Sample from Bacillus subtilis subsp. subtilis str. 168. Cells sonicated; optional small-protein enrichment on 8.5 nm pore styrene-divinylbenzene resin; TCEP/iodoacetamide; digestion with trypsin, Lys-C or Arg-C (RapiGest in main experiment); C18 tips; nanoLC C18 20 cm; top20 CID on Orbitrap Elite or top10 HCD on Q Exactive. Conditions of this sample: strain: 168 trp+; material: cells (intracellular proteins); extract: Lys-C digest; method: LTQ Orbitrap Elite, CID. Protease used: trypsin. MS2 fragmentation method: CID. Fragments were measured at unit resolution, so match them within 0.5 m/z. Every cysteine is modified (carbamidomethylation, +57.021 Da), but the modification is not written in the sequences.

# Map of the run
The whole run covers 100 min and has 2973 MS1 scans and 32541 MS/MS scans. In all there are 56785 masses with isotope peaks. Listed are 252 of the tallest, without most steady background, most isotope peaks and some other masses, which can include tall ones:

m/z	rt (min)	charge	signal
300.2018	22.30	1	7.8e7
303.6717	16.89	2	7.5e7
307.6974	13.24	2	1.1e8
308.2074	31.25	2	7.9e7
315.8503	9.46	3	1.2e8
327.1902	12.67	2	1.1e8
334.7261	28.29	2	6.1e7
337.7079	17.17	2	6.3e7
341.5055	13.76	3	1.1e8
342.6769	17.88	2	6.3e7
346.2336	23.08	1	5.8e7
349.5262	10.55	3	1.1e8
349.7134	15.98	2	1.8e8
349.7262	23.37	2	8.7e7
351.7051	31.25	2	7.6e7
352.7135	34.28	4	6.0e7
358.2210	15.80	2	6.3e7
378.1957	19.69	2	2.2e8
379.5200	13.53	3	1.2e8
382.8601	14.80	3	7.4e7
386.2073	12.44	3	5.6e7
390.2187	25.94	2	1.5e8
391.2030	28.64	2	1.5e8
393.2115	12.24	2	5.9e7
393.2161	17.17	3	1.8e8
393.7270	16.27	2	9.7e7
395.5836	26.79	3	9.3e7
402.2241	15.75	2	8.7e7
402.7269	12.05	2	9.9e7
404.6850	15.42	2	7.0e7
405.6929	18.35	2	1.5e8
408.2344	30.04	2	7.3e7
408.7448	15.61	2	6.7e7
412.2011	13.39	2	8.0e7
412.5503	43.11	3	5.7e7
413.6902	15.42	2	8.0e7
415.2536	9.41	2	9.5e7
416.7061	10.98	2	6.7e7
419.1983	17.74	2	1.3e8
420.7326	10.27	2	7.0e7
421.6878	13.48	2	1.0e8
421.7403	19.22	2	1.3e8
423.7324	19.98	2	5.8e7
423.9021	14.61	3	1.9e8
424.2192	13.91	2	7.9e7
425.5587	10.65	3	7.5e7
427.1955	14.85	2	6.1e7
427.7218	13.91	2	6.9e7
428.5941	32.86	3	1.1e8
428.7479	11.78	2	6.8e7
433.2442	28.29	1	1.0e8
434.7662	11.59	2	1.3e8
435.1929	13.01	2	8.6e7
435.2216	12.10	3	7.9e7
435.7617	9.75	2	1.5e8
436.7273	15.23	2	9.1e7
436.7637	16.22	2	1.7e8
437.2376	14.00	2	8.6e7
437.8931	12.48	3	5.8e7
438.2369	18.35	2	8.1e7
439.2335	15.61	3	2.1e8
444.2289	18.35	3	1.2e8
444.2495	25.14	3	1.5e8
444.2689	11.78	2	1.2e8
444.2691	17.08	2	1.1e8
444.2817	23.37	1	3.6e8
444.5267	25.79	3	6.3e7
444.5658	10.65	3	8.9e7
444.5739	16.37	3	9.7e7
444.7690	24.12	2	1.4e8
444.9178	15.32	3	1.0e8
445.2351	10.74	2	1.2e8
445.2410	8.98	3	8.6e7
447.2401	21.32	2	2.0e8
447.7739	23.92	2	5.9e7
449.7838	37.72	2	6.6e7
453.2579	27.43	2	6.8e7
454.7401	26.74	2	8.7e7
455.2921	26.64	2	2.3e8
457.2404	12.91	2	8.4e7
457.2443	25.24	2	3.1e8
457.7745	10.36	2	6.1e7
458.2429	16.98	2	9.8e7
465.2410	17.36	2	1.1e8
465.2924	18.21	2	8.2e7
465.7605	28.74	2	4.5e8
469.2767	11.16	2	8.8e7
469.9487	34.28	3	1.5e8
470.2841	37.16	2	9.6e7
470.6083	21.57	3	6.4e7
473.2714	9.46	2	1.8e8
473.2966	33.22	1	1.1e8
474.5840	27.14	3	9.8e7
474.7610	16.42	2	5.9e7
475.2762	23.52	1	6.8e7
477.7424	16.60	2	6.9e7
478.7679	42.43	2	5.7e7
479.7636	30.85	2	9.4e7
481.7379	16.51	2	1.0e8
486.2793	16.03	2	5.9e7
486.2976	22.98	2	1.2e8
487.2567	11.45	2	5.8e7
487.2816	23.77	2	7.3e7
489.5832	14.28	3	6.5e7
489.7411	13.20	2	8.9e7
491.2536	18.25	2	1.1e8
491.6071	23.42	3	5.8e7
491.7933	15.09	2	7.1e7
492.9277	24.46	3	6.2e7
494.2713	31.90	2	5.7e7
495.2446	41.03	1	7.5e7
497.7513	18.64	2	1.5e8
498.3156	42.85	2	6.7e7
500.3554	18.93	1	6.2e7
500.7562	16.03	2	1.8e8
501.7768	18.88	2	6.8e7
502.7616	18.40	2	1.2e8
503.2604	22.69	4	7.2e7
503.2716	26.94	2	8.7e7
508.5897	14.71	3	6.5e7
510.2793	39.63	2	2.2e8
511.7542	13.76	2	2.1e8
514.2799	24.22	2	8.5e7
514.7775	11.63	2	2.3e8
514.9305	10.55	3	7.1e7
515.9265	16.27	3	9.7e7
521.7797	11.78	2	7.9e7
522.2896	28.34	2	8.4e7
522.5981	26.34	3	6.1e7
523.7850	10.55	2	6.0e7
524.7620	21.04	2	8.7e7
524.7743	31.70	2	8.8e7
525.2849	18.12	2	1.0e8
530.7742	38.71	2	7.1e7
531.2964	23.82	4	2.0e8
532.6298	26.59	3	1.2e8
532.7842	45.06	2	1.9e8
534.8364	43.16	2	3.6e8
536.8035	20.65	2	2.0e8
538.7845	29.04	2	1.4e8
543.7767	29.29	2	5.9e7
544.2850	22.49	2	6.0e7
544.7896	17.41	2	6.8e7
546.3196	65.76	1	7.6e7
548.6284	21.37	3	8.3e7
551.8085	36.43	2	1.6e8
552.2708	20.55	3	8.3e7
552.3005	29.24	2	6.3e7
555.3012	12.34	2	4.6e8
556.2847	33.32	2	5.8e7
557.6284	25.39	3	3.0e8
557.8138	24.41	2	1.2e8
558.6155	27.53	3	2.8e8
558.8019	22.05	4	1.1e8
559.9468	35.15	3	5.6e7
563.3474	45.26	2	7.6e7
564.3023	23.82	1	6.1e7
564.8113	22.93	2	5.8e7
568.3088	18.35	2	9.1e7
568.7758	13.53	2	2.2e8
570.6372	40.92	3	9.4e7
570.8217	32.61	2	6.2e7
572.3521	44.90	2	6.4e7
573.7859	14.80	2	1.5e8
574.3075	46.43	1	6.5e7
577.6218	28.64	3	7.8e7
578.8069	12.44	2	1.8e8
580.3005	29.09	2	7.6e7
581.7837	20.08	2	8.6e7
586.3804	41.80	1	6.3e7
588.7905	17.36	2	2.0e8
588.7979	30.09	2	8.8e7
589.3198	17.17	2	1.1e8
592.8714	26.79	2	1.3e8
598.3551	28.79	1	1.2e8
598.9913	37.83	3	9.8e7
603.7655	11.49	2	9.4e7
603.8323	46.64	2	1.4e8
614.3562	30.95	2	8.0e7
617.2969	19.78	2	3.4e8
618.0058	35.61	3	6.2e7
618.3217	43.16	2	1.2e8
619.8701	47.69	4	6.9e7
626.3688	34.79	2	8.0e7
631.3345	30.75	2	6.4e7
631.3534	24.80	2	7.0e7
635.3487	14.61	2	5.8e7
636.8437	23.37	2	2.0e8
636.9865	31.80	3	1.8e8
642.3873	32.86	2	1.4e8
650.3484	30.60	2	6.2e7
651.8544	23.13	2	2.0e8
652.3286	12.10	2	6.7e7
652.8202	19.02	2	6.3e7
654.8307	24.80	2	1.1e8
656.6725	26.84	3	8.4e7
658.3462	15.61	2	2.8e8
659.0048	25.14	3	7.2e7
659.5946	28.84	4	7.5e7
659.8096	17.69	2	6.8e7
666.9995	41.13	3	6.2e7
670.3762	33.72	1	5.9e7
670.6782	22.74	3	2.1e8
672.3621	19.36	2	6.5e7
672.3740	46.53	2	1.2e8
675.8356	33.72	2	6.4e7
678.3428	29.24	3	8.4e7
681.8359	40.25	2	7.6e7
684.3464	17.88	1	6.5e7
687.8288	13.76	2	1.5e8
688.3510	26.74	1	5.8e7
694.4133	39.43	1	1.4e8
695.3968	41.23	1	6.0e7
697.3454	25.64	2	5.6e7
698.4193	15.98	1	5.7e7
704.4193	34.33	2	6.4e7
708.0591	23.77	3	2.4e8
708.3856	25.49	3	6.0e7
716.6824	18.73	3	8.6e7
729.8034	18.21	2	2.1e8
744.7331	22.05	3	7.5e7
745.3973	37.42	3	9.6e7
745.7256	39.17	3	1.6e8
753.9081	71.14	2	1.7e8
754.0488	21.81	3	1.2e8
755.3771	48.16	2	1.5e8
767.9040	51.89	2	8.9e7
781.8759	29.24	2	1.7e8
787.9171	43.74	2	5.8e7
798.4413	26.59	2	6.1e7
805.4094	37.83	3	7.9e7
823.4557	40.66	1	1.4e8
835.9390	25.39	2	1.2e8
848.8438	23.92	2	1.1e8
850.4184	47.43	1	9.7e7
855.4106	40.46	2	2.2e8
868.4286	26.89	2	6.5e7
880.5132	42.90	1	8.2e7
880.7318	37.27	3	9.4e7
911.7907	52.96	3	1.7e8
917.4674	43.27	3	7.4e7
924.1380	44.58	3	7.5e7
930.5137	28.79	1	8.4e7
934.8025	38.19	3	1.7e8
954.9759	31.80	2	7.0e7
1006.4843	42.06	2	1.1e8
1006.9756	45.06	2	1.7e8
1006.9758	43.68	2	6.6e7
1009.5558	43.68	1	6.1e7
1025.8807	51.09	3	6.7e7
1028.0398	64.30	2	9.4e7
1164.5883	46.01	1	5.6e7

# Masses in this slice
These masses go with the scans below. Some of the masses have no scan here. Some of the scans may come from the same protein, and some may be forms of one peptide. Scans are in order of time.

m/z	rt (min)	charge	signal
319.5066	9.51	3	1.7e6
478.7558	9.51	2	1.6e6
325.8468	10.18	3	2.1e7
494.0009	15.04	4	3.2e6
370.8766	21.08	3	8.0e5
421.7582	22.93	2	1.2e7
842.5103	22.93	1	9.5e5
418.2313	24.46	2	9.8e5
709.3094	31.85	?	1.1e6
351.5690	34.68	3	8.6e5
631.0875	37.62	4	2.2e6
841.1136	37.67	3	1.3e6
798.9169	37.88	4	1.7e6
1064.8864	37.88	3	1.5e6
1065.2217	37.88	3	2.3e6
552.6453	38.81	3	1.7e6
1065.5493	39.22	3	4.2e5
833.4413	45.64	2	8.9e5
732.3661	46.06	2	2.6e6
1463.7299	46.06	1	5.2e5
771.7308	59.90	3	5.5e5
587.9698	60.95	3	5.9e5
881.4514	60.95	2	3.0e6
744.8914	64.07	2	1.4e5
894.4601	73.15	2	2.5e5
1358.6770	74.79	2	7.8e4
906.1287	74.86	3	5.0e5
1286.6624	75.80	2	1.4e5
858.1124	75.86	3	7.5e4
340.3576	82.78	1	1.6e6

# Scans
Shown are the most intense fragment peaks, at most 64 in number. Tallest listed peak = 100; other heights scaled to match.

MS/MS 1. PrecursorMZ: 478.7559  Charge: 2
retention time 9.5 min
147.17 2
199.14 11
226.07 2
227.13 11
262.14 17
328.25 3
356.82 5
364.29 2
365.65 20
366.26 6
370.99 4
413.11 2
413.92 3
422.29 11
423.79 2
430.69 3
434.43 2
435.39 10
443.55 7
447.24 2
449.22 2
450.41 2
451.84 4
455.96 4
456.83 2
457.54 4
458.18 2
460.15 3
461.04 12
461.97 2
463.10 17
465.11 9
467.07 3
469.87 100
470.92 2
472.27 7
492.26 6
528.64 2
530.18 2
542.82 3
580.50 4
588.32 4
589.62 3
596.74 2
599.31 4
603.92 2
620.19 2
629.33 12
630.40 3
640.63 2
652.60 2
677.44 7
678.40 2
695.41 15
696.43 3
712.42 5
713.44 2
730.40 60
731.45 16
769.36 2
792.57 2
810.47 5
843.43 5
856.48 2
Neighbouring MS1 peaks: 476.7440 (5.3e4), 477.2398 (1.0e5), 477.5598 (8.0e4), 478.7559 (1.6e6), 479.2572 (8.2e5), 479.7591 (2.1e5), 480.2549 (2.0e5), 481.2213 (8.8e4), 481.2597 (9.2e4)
Interpreted peaks: y1 +K = 147.17; y2 +D = 262.14; y4 +TE = 492.26; y5 +H = 629.33; y6 +T = 730.40; y6²⁺ = 365.65; y7 +L = 843.43; y7²⁺ = 422.29; b2 +IL = 227.13; b3 +T = 328.25; b6 +HTE = 695.41; b7 +D = 810.47; y6-H2O = 712.42; b4-H2O = 447.24; b6-H2O = 677.44; a2 = 199.14; prec-H2O²⁺ = 469.87; y5 isotope = 630.40; b6-H2O isotope = 678.40; b6 isotope = 696.43; y6 isotope = 731.45
Best match: ILTHTEDK
Certainty: 99%
Source protein: ATP-dependent Clp protease proteolytic subunit (clpP, P80244)

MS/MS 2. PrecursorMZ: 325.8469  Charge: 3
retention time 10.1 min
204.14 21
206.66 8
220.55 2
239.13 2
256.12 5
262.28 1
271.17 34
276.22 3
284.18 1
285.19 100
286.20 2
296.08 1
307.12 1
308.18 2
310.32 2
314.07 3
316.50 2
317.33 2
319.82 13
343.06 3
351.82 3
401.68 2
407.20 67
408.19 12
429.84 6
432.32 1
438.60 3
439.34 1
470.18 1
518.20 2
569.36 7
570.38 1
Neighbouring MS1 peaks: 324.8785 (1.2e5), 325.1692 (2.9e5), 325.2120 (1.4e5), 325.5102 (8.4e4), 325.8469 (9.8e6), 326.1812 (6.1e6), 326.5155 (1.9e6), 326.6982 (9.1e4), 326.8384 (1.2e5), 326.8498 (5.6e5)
Interpreted peaks: none
Best match: not identified

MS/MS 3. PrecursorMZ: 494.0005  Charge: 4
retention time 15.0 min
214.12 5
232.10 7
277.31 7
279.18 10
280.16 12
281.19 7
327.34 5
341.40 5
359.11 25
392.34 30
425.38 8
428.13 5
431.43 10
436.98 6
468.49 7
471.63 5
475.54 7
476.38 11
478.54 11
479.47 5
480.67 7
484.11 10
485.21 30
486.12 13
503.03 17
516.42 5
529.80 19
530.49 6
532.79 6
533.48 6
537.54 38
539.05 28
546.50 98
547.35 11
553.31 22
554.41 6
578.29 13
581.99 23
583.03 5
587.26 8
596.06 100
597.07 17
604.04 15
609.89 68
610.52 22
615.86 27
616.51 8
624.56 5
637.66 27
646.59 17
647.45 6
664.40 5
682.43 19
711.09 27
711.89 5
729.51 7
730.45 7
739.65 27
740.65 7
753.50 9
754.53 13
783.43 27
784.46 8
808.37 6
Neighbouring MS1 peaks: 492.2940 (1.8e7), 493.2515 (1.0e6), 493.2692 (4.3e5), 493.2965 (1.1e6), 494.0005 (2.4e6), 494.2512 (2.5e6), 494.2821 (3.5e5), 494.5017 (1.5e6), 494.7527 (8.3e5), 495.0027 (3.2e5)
Interpreted peaks: y3 +PDK = 359.11; y5 +GH = 553.31; y6 +E = 682.43; y7 +T = 783.43; y7²⁺ = 392.34; y9²⁺ +SV = 485.21; b8²⁺ = 503.03; b9²⁺ +S = 546.50; b10²⁺ +V = 596.06; b11²⁺ +T = 646.59; b11³⁺ = 431.43; b12²⁺ +E = 711.09; b13²⁺ +G = 739.65; b16³⁺ +HPD = 609.89; y6-H2O = 664.40; b9-H2O²⁺ = 537.54; y5 isotope = 554.41; y7 isotope = 784.46
Best match: NRRLFTSESVTEGHPDK
Certainty: 99%
Source protein: S-adenosylmethionine synthase (metK, P54419)

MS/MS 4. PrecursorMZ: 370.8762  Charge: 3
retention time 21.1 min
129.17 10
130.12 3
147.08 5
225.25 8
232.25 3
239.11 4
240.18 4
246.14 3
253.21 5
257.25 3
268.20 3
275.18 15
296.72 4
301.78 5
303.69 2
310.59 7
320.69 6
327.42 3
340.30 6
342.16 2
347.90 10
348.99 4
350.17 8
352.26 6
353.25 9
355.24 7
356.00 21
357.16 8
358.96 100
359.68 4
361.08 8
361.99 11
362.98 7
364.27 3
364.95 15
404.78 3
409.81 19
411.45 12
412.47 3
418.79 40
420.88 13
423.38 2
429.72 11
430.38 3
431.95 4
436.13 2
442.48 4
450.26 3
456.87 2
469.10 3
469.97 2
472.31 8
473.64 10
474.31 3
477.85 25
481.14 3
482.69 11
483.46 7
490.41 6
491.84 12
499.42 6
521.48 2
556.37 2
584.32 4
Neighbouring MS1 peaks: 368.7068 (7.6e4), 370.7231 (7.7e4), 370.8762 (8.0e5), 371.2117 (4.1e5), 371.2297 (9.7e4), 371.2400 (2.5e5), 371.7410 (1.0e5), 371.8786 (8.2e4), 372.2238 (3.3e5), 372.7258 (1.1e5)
Interpreted peaks: y1 +K = 147.08; y2 +K = 275.18; y7²⁺ = 429.72; b2 +(+26)-IL = 253.21; b6²⁺ = 361.08; b7²⁺ +D = 418.79; b8²⁺ +K = 482.69; y7-H2O²⁺ = 420.88; b7-H2O²⁺ = 409.81; a2 = 225.25; prec-H2O³⁺ = 364.95
Best match: (+26)-ILTHTEDKK
Certainty: 80%
Source protein: ATP-dependent Clp protease proteolytic subunit (clpP, P80244), if the peptide is right

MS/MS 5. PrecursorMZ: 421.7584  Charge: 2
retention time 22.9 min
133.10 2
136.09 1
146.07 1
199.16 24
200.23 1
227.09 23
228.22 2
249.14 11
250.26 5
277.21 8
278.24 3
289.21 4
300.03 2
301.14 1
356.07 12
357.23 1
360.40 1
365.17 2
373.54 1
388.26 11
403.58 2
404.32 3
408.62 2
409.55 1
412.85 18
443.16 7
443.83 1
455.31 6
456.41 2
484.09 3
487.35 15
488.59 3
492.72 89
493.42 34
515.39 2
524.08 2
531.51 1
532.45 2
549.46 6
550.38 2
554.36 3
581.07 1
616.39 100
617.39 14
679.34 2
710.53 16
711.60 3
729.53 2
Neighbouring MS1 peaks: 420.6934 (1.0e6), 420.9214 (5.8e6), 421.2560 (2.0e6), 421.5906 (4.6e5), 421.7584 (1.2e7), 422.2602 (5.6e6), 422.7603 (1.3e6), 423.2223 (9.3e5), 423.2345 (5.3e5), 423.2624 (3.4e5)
Interpreted peaks: y2 +RN = 289.21; y3 +V = 388.26; y4 +V = 487.35; y5 +E = 616.39; b2 +LI = 227.09; b4 +EV = 455.31; b5 +V = 554.36; b6 +R = 710.53; a2 = 199.16; prec-H2O²⁺ = 412.85; b4 isotope = 456.41; y5 isotope = 617.39; b6 isotope = 711.60
Best match: LIEVVRN
Certainty: 99%
Source protein: S-adenosylmethionine synthase (metK, P54419)

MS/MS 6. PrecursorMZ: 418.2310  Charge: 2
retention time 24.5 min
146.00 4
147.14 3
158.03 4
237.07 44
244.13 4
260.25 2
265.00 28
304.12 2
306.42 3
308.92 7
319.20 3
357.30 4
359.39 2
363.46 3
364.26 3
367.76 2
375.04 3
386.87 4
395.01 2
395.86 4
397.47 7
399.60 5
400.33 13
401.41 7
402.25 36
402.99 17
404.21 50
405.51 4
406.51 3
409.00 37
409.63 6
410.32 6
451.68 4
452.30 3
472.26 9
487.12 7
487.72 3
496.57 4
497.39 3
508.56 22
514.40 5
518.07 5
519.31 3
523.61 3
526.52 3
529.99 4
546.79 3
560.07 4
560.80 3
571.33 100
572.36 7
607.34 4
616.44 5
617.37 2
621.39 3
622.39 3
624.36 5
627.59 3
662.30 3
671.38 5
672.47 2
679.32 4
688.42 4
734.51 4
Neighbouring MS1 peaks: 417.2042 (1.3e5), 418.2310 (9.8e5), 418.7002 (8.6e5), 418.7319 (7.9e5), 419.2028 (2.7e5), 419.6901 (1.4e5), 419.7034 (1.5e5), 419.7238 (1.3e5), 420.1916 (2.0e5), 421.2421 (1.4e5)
Interpreted peaks: y2 +PK = 244.13; y3 +I = 357.30; y4 +D = 472.26; y5 +V = 571.33; b2 +TY = 265.00; b3 +V = 364.26; b6-H2O = 671.38; a2 = 237.07; prec-H2O²⁺ = 409.00; y5 isotope = 572.36; b6-H2O isotope = 672.47
Best match: TYVDIPK
Certainty: 98%
Source protein: S-adenosylmethionine synthase (metK, P54419)

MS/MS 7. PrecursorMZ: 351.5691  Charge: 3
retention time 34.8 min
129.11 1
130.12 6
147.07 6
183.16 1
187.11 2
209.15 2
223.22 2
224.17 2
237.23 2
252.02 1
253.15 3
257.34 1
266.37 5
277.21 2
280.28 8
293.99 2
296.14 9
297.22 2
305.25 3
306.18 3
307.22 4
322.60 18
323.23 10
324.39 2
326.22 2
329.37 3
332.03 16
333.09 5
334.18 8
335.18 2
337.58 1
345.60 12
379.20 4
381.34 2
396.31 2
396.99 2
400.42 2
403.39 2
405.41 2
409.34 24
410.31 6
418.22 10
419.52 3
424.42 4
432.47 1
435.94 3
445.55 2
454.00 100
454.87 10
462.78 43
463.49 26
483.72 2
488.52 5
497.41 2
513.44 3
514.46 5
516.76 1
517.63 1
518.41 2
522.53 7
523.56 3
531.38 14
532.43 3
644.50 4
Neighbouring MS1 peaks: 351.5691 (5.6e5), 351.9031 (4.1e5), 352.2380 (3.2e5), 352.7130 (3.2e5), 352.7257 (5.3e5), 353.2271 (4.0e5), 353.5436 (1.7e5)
Interpreted peaks: y1 +K = 147.07; y3 +RD = 418.22; y4 +L = 531.38; y4²⁺ = 266.37; y5 +L = 644.50; y5²⁺ = 322.60; y7²⁺ +IL = 435.94; b2 +(+26)-RI = 296.14; b3 +L = 409.34; b4 +L = 522.53; b7²⁺ +LRD = 454.00; prec-H2O³⁺ = 345.60; b3 isotope = 410.31; b4 isotope = 523.56; y4 isotope = 532.43
Best match: (+26)-RILLLRDK
Certainty: 85%
Source protein: ATP-dependent Clp protease proteolytic subunit (clpP, P80244)

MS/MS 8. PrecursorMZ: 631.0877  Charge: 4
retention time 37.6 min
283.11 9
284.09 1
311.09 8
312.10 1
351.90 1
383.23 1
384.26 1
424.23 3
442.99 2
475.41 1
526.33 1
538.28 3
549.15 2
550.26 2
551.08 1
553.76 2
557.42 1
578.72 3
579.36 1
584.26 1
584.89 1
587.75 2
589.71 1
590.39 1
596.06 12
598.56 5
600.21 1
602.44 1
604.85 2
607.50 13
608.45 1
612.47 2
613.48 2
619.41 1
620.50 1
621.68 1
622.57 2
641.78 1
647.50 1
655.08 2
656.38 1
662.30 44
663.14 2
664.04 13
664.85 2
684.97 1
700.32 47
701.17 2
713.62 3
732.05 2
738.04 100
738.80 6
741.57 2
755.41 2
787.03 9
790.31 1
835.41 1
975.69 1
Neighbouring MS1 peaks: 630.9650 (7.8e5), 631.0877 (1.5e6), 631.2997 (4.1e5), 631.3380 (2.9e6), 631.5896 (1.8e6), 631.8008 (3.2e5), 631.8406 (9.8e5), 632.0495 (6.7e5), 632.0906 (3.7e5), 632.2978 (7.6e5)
Interpreted peaks: y12²⁺ = 578.72; y13²⁺ +G = 607.50; y14²⁺ +I = 664.04; y15²⁺ +V = 713.62; y18³⁺ +GRF = 596.06; y20³⁺ +PT = 662.30; y21³⁺ +N = 700.32; y22³⁺ +I = 738.04; b2 +YF = 311.09; b3 +I = 424.23; b4 +N = 538.28; a2 = 283.11; y16²⁺ or y23³⁺ = 787.03
Best match: YFINPTGRFVIGGPQGDAGLTGRK
Certainty: 90%
Source protein: S-adenosylmethionine synthase (metK, P54419)

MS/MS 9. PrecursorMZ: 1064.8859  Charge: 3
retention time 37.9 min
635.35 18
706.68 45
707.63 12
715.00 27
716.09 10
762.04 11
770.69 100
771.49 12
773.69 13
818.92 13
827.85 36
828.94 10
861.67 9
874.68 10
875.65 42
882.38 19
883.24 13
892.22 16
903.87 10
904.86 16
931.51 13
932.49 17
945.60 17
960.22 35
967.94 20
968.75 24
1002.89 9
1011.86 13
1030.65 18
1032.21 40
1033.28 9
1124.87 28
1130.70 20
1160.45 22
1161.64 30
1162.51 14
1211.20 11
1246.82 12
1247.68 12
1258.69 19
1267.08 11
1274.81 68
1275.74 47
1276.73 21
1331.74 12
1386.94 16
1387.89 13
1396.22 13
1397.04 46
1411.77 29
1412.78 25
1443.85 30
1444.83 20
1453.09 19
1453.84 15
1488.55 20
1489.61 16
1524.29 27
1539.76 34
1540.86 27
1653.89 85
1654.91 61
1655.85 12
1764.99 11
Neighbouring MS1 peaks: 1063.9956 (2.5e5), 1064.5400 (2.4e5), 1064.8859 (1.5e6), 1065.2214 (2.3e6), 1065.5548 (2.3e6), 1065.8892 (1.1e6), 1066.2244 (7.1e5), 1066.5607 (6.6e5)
Interpreted peaks: y8 = 874.68; y9 +A = 945.60; y11 +GQ = 1130.70; y12 +Q = 1258.69; y14 +GA = 1386.94; y15 +G = 1443.85; y17 +PL = 1653.89; y17²⁺ = 827.85; y19²⁺ +HQ = 960.22; b8 = 931.51; b9 +V = 1030.65; b10 +M = 1161.64; b11 +I = 1274.81; b12 +H = 1411.77; b12²⁺ = 706.68; b13 +Q = 1539.76; b13²⁺ = 770.69; b15²⁺ +PL = 875.65; b16²⁺ +G = 903.87; b17²⁺ +G = 932.49; b18²⁺ +A = 967.94; b19²⁺ +Q = 1032.21; b21²⁺ +GQ = 1124.87; b22²⁺ +A = 1160.45; b25²⁺ +TEI = 1331.74; b26²⁺ +E = 1396.22; b27²⁺ +I = 1453.09; b28²⁺ +A = 1488.55; b10 isotope = 1162.51; b11 isotope = 1275.74; y14 isotope = 1387.89; b12 isotope = 1412.78; y15 isotope = 1444.83; b13 isotope = 1540.86; y17 isotope = 1654.91
Best match: RYALPNSEVMIHQPLGGAQGQATEIEIAAK
Certainty: 99%
Source protein: ATP-dependent Clp protease proteolytic subunit (clpP, P80244)

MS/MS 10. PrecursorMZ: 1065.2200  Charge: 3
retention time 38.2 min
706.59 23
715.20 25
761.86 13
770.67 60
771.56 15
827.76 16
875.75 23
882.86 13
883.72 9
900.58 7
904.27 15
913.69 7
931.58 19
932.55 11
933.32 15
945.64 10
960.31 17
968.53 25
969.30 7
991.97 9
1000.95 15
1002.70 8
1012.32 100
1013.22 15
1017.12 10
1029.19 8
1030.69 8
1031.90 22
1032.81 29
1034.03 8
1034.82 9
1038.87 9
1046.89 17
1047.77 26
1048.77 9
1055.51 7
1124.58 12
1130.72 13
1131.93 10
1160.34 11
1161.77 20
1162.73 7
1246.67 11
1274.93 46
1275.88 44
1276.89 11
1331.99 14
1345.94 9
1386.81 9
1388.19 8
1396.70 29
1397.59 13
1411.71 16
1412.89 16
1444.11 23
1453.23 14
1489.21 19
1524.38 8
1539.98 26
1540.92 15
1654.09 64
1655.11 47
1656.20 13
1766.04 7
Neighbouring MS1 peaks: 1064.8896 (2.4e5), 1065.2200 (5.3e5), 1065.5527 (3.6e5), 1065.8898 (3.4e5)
Against scan 9, the neutral mass is about 1.00 Da heavier. Recurring here: scan 9's b12, b12²⁺, y9, y11, y14, y15, y17 and y17²⁺.
Interpreted peaks: y9 = 945.64; y11 +GQ = 1130.72; y14 +GAQ = 1386.81; y15 +G = 1444.11; y17 +PL = 1654.09; y17²⁺ = 827.76; y26²⁺ = 1345.94; b8 = 931.58; b9 +V = 1030.69; b10 +M = 1161.77; b11 +I = 1274.93; b12 +H = 1411.71; b12²⁺ = 706.59; b17²⁺ = 933.32; b18²⁺ +A = 968.53; b19²⁺ +Q = 1032.81; b28²⁺ = 1489.21; b29²⁺ +A = 1524.38; y18-NH3 = 1766.04; b8-H2O = 913.69; a9 = 1002.70; b8 isotope = 932.55; b10 isotope = 1162.73; b12 isotope = 1412.89; y17 isotope = 1655.11
Best match: RYALPNSEVMIHQ(deam)PLGGAQGQATEIEIAAK
Certainty: 90%
Source protein: ATP-dependent Clp protease proteolytic subunit (clpP, P80244)

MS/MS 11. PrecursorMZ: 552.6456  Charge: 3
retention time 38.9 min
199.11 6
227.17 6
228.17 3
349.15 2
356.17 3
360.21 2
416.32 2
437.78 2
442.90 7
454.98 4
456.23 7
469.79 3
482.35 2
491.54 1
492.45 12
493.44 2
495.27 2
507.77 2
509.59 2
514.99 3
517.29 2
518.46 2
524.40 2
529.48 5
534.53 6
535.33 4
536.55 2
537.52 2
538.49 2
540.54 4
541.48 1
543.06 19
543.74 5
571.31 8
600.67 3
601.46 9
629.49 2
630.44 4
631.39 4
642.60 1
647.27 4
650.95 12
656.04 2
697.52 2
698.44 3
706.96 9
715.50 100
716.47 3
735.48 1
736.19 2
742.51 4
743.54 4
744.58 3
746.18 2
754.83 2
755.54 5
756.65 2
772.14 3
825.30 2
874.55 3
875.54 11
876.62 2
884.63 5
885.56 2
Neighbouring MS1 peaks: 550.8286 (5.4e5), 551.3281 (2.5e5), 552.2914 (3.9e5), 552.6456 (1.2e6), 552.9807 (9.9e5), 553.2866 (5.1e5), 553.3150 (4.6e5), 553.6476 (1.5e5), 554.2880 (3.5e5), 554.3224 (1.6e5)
Interpreted peaks: y4 = 456.23; y5 +D = 571.31; y10²⁺ = 601.46; y11²⁺ +V = 650.95; y12²⁺ +E = 715.50; y13²⁺ +I = 772.14; b2 +LI = 227.17; b3 +E = 356.17; b8²⁺ = 469.79; a2 = 199.11; y9-H2O²⁺ or b9²⁺ = 543.06
Best match: LIEVVRNNFDLRPA
Certainty: 99%
Source protein: S-adenosylmethionine synthase (metK, P54419)

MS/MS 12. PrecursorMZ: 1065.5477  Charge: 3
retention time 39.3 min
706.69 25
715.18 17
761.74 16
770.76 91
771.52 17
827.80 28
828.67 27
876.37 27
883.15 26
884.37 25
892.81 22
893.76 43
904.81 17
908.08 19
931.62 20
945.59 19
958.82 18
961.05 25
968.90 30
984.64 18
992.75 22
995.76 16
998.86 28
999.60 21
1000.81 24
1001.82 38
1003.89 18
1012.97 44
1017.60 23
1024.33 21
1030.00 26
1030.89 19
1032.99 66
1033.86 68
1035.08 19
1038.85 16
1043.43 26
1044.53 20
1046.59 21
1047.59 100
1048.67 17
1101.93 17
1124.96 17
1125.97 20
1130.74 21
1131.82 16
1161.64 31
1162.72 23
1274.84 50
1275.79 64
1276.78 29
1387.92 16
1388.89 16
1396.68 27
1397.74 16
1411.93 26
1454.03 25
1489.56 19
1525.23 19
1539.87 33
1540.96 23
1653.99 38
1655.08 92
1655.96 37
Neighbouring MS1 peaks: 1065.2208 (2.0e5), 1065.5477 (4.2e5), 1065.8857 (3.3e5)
Interpreted peaks: y9 = 945.59; y11 +GQ = 1130.74; y17 = 1653.99; y17²⁺ = 827.80; b8 = 931.62; b10 +VM = 1161.64; b11 +I = 1274.84; b12 +H = 1411.93; b12²⁺ = 706.69; b15²⁺ +Q(deam)PL = 876.37; b16²⁺ +G = 904.81; b18²⁺ +GA = 968.90; b19²⁺ +Q = 1032.99; b24²⁺ = 1275.79; b26²⁺ +IE = 1396.68; b26-H2O²⁺ = 1387.92; y11 isotope = 1131.82; b10 isotope = 1162.72
Best match: RYALPNSEVMIHQ(deam)PLGGAQGQATEIEIAAK isolated at M+1
Certainty: 50%
Other contenders: RYALPNSEVMIHQ(deam)PLGGAQ(deam)GQATEIEIAAK (20%); RYALPNSEVMIHQPLGGAQ(deam)GQATEIEIAAK isolated at M+1 (10%)
The extra dalton could be deamidation or an isotope peak.
Source protein: ATP-dependent Clp protease proteolytic subunit (clpP, P80244)

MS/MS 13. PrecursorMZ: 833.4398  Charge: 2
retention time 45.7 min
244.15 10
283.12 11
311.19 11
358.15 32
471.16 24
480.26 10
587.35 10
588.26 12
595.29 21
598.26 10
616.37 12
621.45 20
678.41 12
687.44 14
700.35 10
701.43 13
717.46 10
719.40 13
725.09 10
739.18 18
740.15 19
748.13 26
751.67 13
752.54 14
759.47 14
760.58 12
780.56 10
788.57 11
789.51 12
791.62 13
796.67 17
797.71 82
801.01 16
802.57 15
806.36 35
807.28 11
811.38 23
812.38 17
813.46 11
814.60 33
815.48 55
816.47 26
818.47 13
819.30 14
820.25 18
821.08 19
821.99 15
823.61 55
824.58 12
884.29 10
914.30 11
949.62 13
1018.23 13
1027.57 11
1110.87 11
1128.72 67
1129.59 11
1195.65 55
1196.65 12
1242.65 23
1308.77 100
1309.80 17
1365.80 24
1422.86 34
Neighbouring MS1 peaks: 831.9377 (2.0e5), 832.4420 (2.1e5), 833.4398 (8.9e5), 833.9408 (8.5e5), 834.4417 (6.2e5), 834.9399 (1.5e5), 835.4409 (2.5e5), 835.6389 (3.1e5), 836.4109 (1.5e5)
Interpreted peaks: y2 +PQ = 244.15; y4 +GG = 358.15; y5 +I = 471.16; y7 +FV = 717.46; y11 = 1128.72; y12 +N = 1242.65; y13²⁺ +I = 678.41; b2 +YF = 311.19; b8 = 949.62; b10 +FV = 1195.65; b11 +I = 1308.77; b12 +G = 1365.80; b13 +G = 1422.86; y7-NH3 = 700.35; b6-NH3 = 719.40; a2 or y3-H2O = 283.12; y11 isotope = 1129.59; b10 isotope = 1196.65; b11 isotope = 1309.80
Best match: YFINPTGRFVIGGPQ
Certainty: 99%
Source protein: S-adenosylmethionine synthase (metK, P54419)

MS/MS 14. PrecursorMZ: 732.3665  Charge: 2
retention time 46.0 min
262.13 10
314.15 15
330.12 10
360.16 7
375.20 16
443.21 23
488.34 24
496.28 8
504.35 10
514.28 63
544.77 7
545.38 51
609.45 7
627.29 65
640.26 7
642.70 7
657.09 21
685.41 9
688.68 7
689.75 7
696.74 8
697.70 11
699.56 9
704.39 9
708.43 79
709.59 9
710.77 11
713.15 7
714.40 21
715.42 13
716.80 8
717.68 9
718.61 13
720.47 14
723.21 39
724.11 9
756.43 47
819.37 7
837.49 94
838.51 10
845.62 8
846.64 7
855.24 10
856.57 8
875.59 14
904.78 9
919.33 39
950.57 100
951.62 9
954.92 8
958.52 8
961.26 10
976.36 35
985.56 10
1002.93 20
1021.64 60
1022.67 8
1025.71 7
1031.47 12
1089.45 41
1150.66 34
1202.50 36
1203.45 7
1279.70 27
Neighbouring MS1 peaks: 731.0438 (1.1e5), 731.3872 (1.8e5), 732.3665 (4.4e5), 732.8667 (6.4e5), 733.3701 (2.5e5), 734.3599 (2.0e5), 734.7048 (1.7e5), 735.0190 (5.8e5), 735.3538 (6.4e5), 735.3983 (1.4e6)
Interpreted peaks: y2 +DK = 262.13; y3 +I = 375.20; y4 +L = 488.34; y5 +G = 545.38; y6 +Y = 708.43; y7 +E = 837.49; y8 +L = 950.57; y9 +A = 1021.64; y10 +E = 1150.66; y11 +E = 1279.70; y11²⁺ = 640.26; b3 +(+26)-SAE = 314.15; b4 +E = 443.21; b5 +A = 514.28; b6 +L = 627.29; b7 +E = 756.43; b8 +Y = 919.33; b9 +G = 976.36; b10 +L = 1089.45; b11 +I = 1202.50; y7-H2O = 819.37; b5-H2O = 496.28; b6-H2O = 609.45; b9-H2O = 958.52; prec-H2O²⁺ = 723.21; y6 isotope = 709.59; y7 isotope = 838.51; y8 isotope = 951.62; y9 isotope = 1022.67; b11 isotope = 1203.45
Best match: (+26)-SAEEALEYGLIDK
Certainty: 90%
Source protein: ATP-dependent Clp protease proteolytic subunit (clpP, P80244)

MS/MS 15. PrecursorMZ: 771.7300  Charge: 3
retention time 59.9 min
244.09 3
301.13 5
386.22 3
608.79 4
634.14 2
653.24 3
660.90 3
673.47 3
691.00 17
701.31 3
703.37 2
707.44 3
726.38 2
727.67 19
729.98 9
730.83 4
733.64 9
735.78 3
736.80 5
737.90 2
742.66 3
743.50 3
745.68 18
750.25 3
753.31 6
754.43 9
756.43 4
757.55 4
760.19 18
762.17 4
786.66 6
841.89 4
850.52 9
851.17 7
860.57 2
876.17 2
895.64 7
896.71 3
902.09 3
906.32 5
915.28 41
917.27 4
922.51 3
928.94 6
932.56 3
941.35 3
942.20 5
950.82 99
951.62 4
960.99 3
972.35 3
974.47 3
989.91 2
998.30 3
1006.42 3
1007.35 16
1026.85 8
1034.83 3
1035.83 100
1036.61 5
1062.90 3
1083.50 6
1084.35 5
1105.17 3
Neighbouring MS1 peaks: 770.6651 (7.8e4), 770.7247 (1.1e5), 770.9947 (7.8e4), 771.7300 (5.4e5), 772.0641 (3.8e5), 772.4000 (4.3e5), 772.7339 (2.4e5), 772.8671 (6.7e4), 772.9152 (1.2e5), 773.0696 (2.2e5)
Interpreted peaks: y5 = 707.44; y11²⁺ = 673.47; y12²⁺ +L = 729.98; y13²⁺ +I = 786.66; y14²⁺ +Q = 850.52; y15²⁺ +E = 915.28; y16²⁺ +A = 950.82; y17²⁺ +L = 1007.35; y18²⁺ +G = 1035.83; y18³⁺ = 691.00; y19³⁺ +Q = 733.64; b2 +DQ = 244.09; b3 +G = 301.13
Best match: DQGLAEQILEHAISTFQREK
Certainty: 99%
Source protein: UPF0302 protein YpiB (ypiB, P54390)

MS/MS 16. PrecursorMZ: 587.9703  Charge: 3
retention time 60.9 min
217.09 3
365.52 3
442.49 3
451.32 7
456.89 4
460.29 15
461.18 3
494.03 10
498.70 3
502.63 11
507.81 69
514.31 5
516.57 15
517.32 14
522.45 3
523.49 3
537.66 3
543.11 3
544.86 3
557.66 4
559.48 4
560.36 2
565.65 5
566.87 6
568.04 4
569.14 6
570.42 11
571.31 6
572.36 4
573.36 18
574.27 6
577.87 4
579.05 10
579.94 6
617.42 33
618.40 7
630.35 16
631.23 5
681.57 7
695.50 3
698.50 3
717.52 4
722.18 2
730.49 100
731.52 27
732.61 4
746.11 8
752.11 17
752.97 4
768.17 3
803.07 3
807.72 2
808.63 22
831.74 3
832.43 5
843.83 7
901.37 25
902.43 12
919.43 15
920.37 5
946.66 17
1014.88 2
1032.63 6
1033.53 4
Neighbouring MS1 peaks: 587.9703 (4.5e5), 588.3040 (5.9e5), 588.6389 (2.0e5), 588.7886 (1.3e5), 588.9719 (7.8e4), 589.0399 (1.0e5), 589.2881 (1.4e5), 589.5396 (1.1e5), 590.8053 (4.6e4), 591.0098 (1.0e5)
Interpreted peaks: y5 = 617.42; y6 +L = 730.49; y10²⁺ = 566.87; b4 = 517.32; b5 +I = 630.35; b6 +S = 717.52; b7 +D = 832.43; b8 +S = 919.43; b8²⁺ = 460.29; b9 +I = 1032.63; b9²⁺ = 516.57; b10²⁺ +L = 573.36; b12²⁺ +DE = 695.50; b13²⁺ +I = 752.11; b14²⁺ +L = 808.63; b8-H2O = 901.37; b9-H2O²⁺ = 507.81; y5 isotope = 618.40; b5 isotope = 631.23; y6 isotope = 731.52; b8-H2O isotope = 902.43; b8 isotope = 920.37; b9 isotope = 1033.53
Best match: ICDQISDSILDEILK
Certainty: 99%
Source protein: S-adenosylmethionine synthase (metK, P54419)

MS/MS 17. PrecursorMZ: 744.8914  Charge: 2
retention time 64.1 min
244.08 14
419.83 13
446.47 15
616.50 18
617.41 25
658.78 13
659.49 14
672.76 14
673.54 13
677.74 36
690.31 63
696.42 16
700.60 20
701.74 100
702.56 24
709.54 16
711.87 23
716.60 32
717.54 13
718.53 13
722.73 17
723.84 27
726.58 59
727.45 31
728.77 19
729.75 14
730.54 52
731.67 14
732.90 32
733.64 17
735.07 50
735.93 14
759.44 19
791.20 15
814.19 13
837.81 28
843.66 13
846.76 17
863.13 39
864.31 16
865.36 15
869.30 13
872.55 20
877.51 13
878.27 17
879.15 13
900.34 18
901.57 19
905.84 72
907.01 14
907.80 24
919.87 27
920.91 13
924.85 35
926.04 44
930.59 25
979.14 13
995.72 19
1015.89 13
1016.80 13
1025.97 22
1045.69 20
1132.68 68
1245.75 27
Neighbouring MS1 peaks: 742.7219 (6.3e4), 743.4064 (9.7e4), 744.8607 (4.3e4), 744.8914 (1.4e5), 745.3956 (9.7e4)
Compared with scan 16, this peptide measures about 273.12 Da lighter. The peaks in common include that scan's y5 and y6. Moved by the same mass: that scan's b4 to 244.08 (b2 here), b9 to 759.44 (b7 here).
Interpreted peaks: y5 = 617.41; y6 +L = 730.54; y7 +I = 843.66; y8 +S = 930.59; y9 +D = 1045.69; y10 +S = 1132.68; y11 +I = 1245.75; b2 +DQ = 244.08; b7 = 759.44; b8 +L = 872.55; y6 isotope = 731.67
Best match: DQISDSILDEILK
Certainty: 85%
Source protein: S-adenosylmethionine synthase (metK, P54419)

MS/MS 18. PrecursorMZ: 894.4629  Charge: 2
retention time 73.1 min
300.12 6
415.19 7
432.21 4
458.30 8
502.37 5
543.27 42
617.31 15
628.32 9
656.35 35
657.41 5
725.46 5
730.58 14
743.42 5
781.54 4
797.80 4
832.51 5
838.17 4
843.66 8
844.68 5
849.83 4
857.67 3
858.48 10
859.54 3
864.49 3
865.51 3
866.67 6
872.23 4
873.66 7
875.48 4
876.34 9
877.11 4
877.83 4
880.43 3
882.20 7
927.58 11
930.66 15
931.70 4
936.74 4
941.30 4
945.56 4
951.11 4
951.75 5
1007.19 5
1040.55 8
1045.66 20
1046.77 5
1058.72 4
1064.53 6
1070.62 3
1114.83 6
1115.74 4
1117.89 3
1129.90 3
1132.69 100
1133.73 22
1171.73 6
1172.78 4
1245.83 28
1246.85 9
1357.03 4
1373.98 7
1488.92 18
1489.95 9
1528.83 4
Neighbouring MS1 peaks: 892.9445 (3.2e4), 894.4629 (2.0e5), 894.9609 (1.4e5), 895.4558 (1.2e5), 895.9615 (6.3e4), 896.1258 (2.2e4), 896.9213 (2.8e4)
Against scan 16, this peptide measures about 26.02 Da heavier. Shared peaks include that scan's y5 and y6. Moved by the same mass: that scan's b4 to 543.27, b5 to 656.35, b6 to 743.42, b7 to 858.48, b8 to 945.56.
Interpreted peaks: y4 = 502.37; y5 +D = 617.31; y6 +L = 730.58; y7 +I = 843.66; y8 +S = 930.66; y9 +D = 1045.66; y10 +S = 1132.69; y11 +I = 1245.83; y12 +Q = 1373.98; y13 +D = 1488.92; b2 +(+26)-IC = 300.12; b3 +D = 415.19; b4 +Q = 543.27; b5 +I = 656.35; b6 +S = 743.42; b7 +D = 858.48; b8 +S = 945.56; b9 +I = 1058.72; b10 +L = 1171.73; b13 +DEI = 1528.83; y10-H2O = 1114.83; b6-H2O = 725.46; b8-H2O = 927.58; b9-H2O = 1040.55; a5 = 628.32; b5 isotope = 657.41; y7 isotope = 844.68; b7 isotope = 859.54; y8 isotope = 931.70; y9 isotope = 1046.77; y10 isotope = 1133.73; b10 isotope = 1172.78; y11 isotope = 1246.85; y13 isotope = 1489.95
Best match: (+26)-ICDQISDSILDEILK
Certainty: 90%
Source protein: S-adenosylmethionine synthase (metK, P54419)

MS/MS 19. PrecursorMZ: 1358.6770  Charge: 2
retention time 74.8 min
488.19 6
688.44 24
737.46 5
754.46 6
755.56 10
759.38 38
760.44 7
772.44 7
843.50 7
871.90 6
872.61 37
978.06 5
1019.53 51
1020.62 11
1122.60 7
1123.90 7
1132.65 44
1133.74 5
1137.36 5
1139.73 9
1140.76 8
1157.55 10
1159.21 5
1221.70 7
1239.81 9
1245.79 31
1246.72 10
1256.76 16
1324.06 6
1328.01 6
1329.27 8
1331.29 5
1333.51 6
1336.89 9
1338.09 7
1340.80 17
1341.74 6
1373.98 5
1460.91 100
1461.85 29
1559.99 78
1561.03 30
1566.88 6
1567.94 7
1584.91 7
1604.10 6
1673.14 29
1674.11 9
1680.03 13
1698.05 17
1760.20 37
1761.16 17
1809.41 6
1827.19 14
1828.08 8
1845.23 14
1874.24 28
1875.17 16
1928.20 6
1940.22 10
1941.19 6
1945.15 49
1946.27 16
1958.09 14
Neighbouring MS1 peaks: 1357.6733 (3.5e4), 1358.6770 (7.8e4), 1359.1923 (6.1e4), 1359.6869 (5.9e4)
Interpreted peaks: y4 = 488.19; y6 +AE = 688.44; y7 +A = 759.38; y8 +L = 872.61; y9 +F = 1019.53; y10 +L = 1132.65; y11 +L = 1245.79; y12 +Q = 1373.98; y13 +S = 1460.91; y14 +V = 1559.99; y15 +I = 1673.14; y16 +S = 1760.20; y17 +N = 1874.24; y18 +A = 1945.15; y21²⁺ +DNV = 1137.36; b8 = 772.44; b9 +A = 843.50; b12 +NSI = 1157.55; b13 +V = 1256.76; b16 +SQL = 1584.91; b17 +L = 1698.05; b18 +F = 1845.23; b19 +L = 1958.09; y18-NH3 = 1928.20; b8-H2O = 754.46; b8-NH3 = 755.56; b12-H2O = 1139.73; b13-NH3 = 1239.81; b16-H2O = 1566.88; b16-NH3 = 1567.94; b17-H2O = 1680.03; b18-H2O = 1827.19; b19-H2O = 1940.22; y7 isotope = 760.44; y9 isotope = 1020.62; y10 isotope = 1133.74; y11 isotope = 1246.72; y13 isotope = 1461.85; y14 isotope = 1561.03; y15 isotope = 1674.11; y16 isotope = 1761.16; y17 isotope = 1875.17; y18 isotope = 1946.27
Best match: GSAIDDNVANSIVSQLLFLAAEDPEK
Certainty: 90%
Source protein: ATP-dependent Clp protease proteolytic subunit (clpP, P80244)

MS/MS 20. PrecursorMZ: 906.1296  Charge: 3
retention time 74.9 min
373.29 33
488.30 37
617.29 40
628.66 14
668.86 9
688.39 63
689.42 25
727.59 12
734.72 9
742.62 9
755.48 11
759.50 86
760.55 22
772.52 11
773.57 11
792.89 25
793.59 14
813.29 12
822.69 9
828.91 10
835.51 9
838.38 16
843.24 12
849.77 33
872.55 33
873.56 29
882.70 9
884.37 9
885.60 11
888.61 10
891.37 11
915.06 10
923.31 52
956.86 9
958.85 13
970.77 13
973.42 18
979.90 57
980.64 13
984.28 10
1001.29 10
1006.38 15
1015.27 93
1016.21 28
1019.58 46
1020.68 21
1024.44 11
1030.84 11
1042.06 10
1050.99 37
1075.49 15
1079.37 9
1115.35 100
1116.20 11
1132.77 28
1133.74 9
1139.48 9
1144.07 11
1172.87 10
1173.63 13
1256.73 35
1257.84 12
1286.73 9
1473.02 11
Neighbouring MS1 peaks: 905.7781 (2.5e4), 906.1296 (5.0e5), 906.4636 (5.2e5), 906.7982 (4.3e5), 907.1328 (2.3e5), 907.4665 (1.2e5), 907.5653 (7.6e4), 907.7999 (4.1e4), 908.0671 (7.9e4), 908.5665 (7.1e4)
The same neutral mass as scan 19, at another charge and at about the same time. Shared peaks include that scan's b8, b13, y4, y6, y7, y8, y9 and y10.
Interpreted peaks: y3 +PEK = 373.29; y4 +D = 488.30; y5 +E = 617.29; y6 +A = 688.39; y7 +A = 759.50; y8 +L = 872.55; y9 +F = 1019.58; y10 +L = 1132.77; y18²⁺ = 973.42; y24²⁺ = 1286.73; b8 = 772.52; b13 = 1256.73; b16²⁺ +SQL = 792.89; b17²⁺ +L = 849.77; b18²⁺ +F = 923.31; b19²⁺ +L = 979.90; b20²⁺ +A = 1015.27; b21²⁺ +A = 1050.99; b22²⁺ +E = 1115.35; b23²⁺ +D = 1172.87; b15-H2O²⁺ = 727.59; b19-H2O²⁺ = 970.77; y6 isotope = 689.42; y7 isotope = 760.55; y9 isotope = 1020.68; y10 isotope = 1133.74; b13 isotope = 1257.84
Best match: GSAIDDNVANSIVSQLLFLAAEDPEK
Certainty: 99%
Source protein: ATP-dependent Clp protease proteolytic subunit (clpP, P80244)

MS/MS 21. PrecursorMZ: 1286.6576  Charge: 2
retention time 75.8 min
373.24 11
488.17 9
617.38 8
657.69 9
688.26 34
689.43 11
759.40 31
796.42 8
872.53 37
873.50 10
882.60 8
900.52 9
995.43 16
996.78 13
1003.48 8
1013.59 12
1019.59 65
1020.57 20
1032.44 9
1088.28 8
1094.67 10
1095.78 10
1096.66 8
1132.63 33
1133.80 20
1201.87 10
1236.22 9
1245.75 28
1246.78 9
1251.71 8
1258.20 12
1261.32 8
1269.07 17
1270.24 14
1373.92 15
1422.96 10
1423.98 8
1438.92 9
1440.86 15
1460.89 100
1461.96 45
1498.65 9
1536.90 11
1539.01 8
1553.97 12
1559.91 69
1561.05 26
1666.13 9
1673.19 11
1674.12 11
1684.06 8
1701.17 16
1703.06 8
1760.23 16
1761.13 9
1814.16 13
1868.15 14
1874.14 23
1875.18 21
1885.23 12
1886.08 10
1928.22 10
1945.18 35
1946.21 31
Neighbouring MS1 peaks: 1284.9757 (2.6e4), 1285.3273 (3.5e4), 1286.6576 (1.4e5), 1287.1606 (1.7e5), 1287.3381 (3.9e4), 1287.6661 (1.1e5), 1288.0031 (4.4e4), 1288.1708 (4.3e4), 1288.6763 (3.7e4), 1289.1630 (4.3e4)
Against scan 19, this peptide measures about 144.04 Da lighter. Recurring here: scan 19's y9, y10, y11, y12, y13, y14, y17 and y18. Moved by the same mass: scan 19's b12 to 1013.59 (b10 here), b16 to 1440.86 (b14 here), b17 to 1553.97 (b15 here), b19 to 1814.16 (b17 here).
Interpreted peaks: y3 +PEK = 373.24; y5 +ED = 617.38; y6 +A = 688.26; y7 +A = 759.40; y8 +L = 872.53; y9 +F = 1019.59; y10 +L = 1132.63; y11 +L = 1245.75; y12 +Q = 1373.92; y13 +S = 1460.89; y14 +V = 1559.91; y17 +NSI = 1874.14; y18 +A = 1945.18; b9 = 900.52; b10 +I = 1013.59; b14 = 1440.86; b15 +L = 1553.97; b17 +FL = 1814.16; b18 +A = 1885.23; b8-NH3 = 796.42; b9-H2O = 882.60; b11-H2O = 1094.67; b15-NH3 = 1536.90; b18-NH3 = 1868.15; y6 isotope = 689.43; y8 isotope = 873.50; y9 isotope = 1020.57; y10 isotope = 1133.80; y11 isotope = 1246.78; y13 isotope = 1461.96; y14 isotope = 1561.05; y17 isotope = 1875.18; b18 isotope = 1886.08; y18 isotope = 1946.21
Best match: AIDDNVANSIVSQLLFLAAEDPEK
Certainty: 99%
Source protein: ATP-dependent Clp protease proteolytic subunit (clpP, P80244)

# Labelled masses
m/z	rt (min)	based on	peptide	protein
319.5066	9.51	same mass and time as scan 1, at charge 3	ILTHTEDK	clpP
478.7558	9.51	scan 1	ILTHTEDK	clpP
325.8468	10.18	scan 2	unknown	-
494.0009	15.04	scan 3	NRRLFTSESVTEGHPDK	metK
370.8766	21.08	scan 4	(+26)-ILTHTEDKK (uncertain)	clpP, if the peptide is right
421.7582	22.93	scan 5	LIEVVRN	metK
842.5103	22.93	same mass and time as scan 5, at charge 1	LIEVVRN	metK
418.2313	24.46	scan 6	TYVDIPK	metK
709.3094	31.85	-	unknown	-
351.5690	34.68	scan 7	(+26)-RILLLRDK	clpP
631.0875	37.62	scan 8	YFINPTGRFVIGGPQGDAGLTGRK	metK
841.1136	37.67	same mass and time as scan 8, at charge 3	YFINPTGRFVIGGPQGDAGLTGRK	metK
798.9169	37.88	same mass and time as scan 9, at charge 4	RYALPNSEVMIHQPLGGAQGQATEIEIAAK	clpP
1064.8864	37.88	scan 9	RYALPNSEVMIHQPLGGAQGQATEIEIAAK	clpP
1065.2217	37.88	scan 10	RYALPNSEVMIHQ(deam)PLGGAQGQATEIEIAAK	clpP
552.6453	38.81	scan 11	LIEVVRNNFDLRPA	metK
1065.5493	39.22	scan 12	RYALPNSEVMIHQ(deam)PLGGAQGQATEIEIAAK isolated at M+1 (uncertain)	clpP
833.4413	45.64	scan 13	YFINPTGRFVIGGPQ	metK
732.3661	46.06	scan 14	(+26)-SAEEALEYGLIDK	clpP
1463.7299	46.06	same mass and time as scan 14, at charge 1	(+26)-SAEEALEYGLIDK	clpP
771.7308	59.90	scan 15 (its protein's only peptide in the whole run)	DQGLAEQILEHAISTFQREK	ypiB (rests on one peptide)
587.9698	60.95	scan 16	ICDQISDSILDEILK	metK
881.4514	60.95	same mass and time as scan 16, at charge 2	ICDQISDSILDEILK	metK
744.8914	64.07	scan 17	DQISDSILDEILK	metK
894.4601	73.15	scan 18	(+26)-ICDQISDSILDEILK	metK
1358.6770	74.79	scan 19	GSAIDDNVANSIVSQLLFLAAEDPEK	clpP
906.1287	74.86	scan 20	GSAIDDNVANSIVSQLLFLAAEDPEK	clpP
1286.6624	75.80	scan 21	AIDDNVANSIVSQLLFLAAEDPEK	clpP
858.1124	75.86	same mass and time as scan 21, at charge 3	AIDDNVANSIVSQLLFLAAEDPEK	clpP
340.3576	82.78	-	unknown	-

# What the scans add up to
- Scans 1, 7, 9, 10, 12, 14, 19, 20 and 21: 6 peptides of ATP-dependent Clp protease proteolytic subunit (clpP, P80244). These scans cover residues 33-58, 112-149 and 176-196 of its 197 residues. Scan 4 may belong here too.
- Scans 3, 5, 6, 8, 11, 13, 16, 17 and 18: 8 peptides of S-adenosylmethionine synthase (metK, P54419). These scans cover residues 4-35, 63-69, 237-260 and 340-353 of its 400 residues.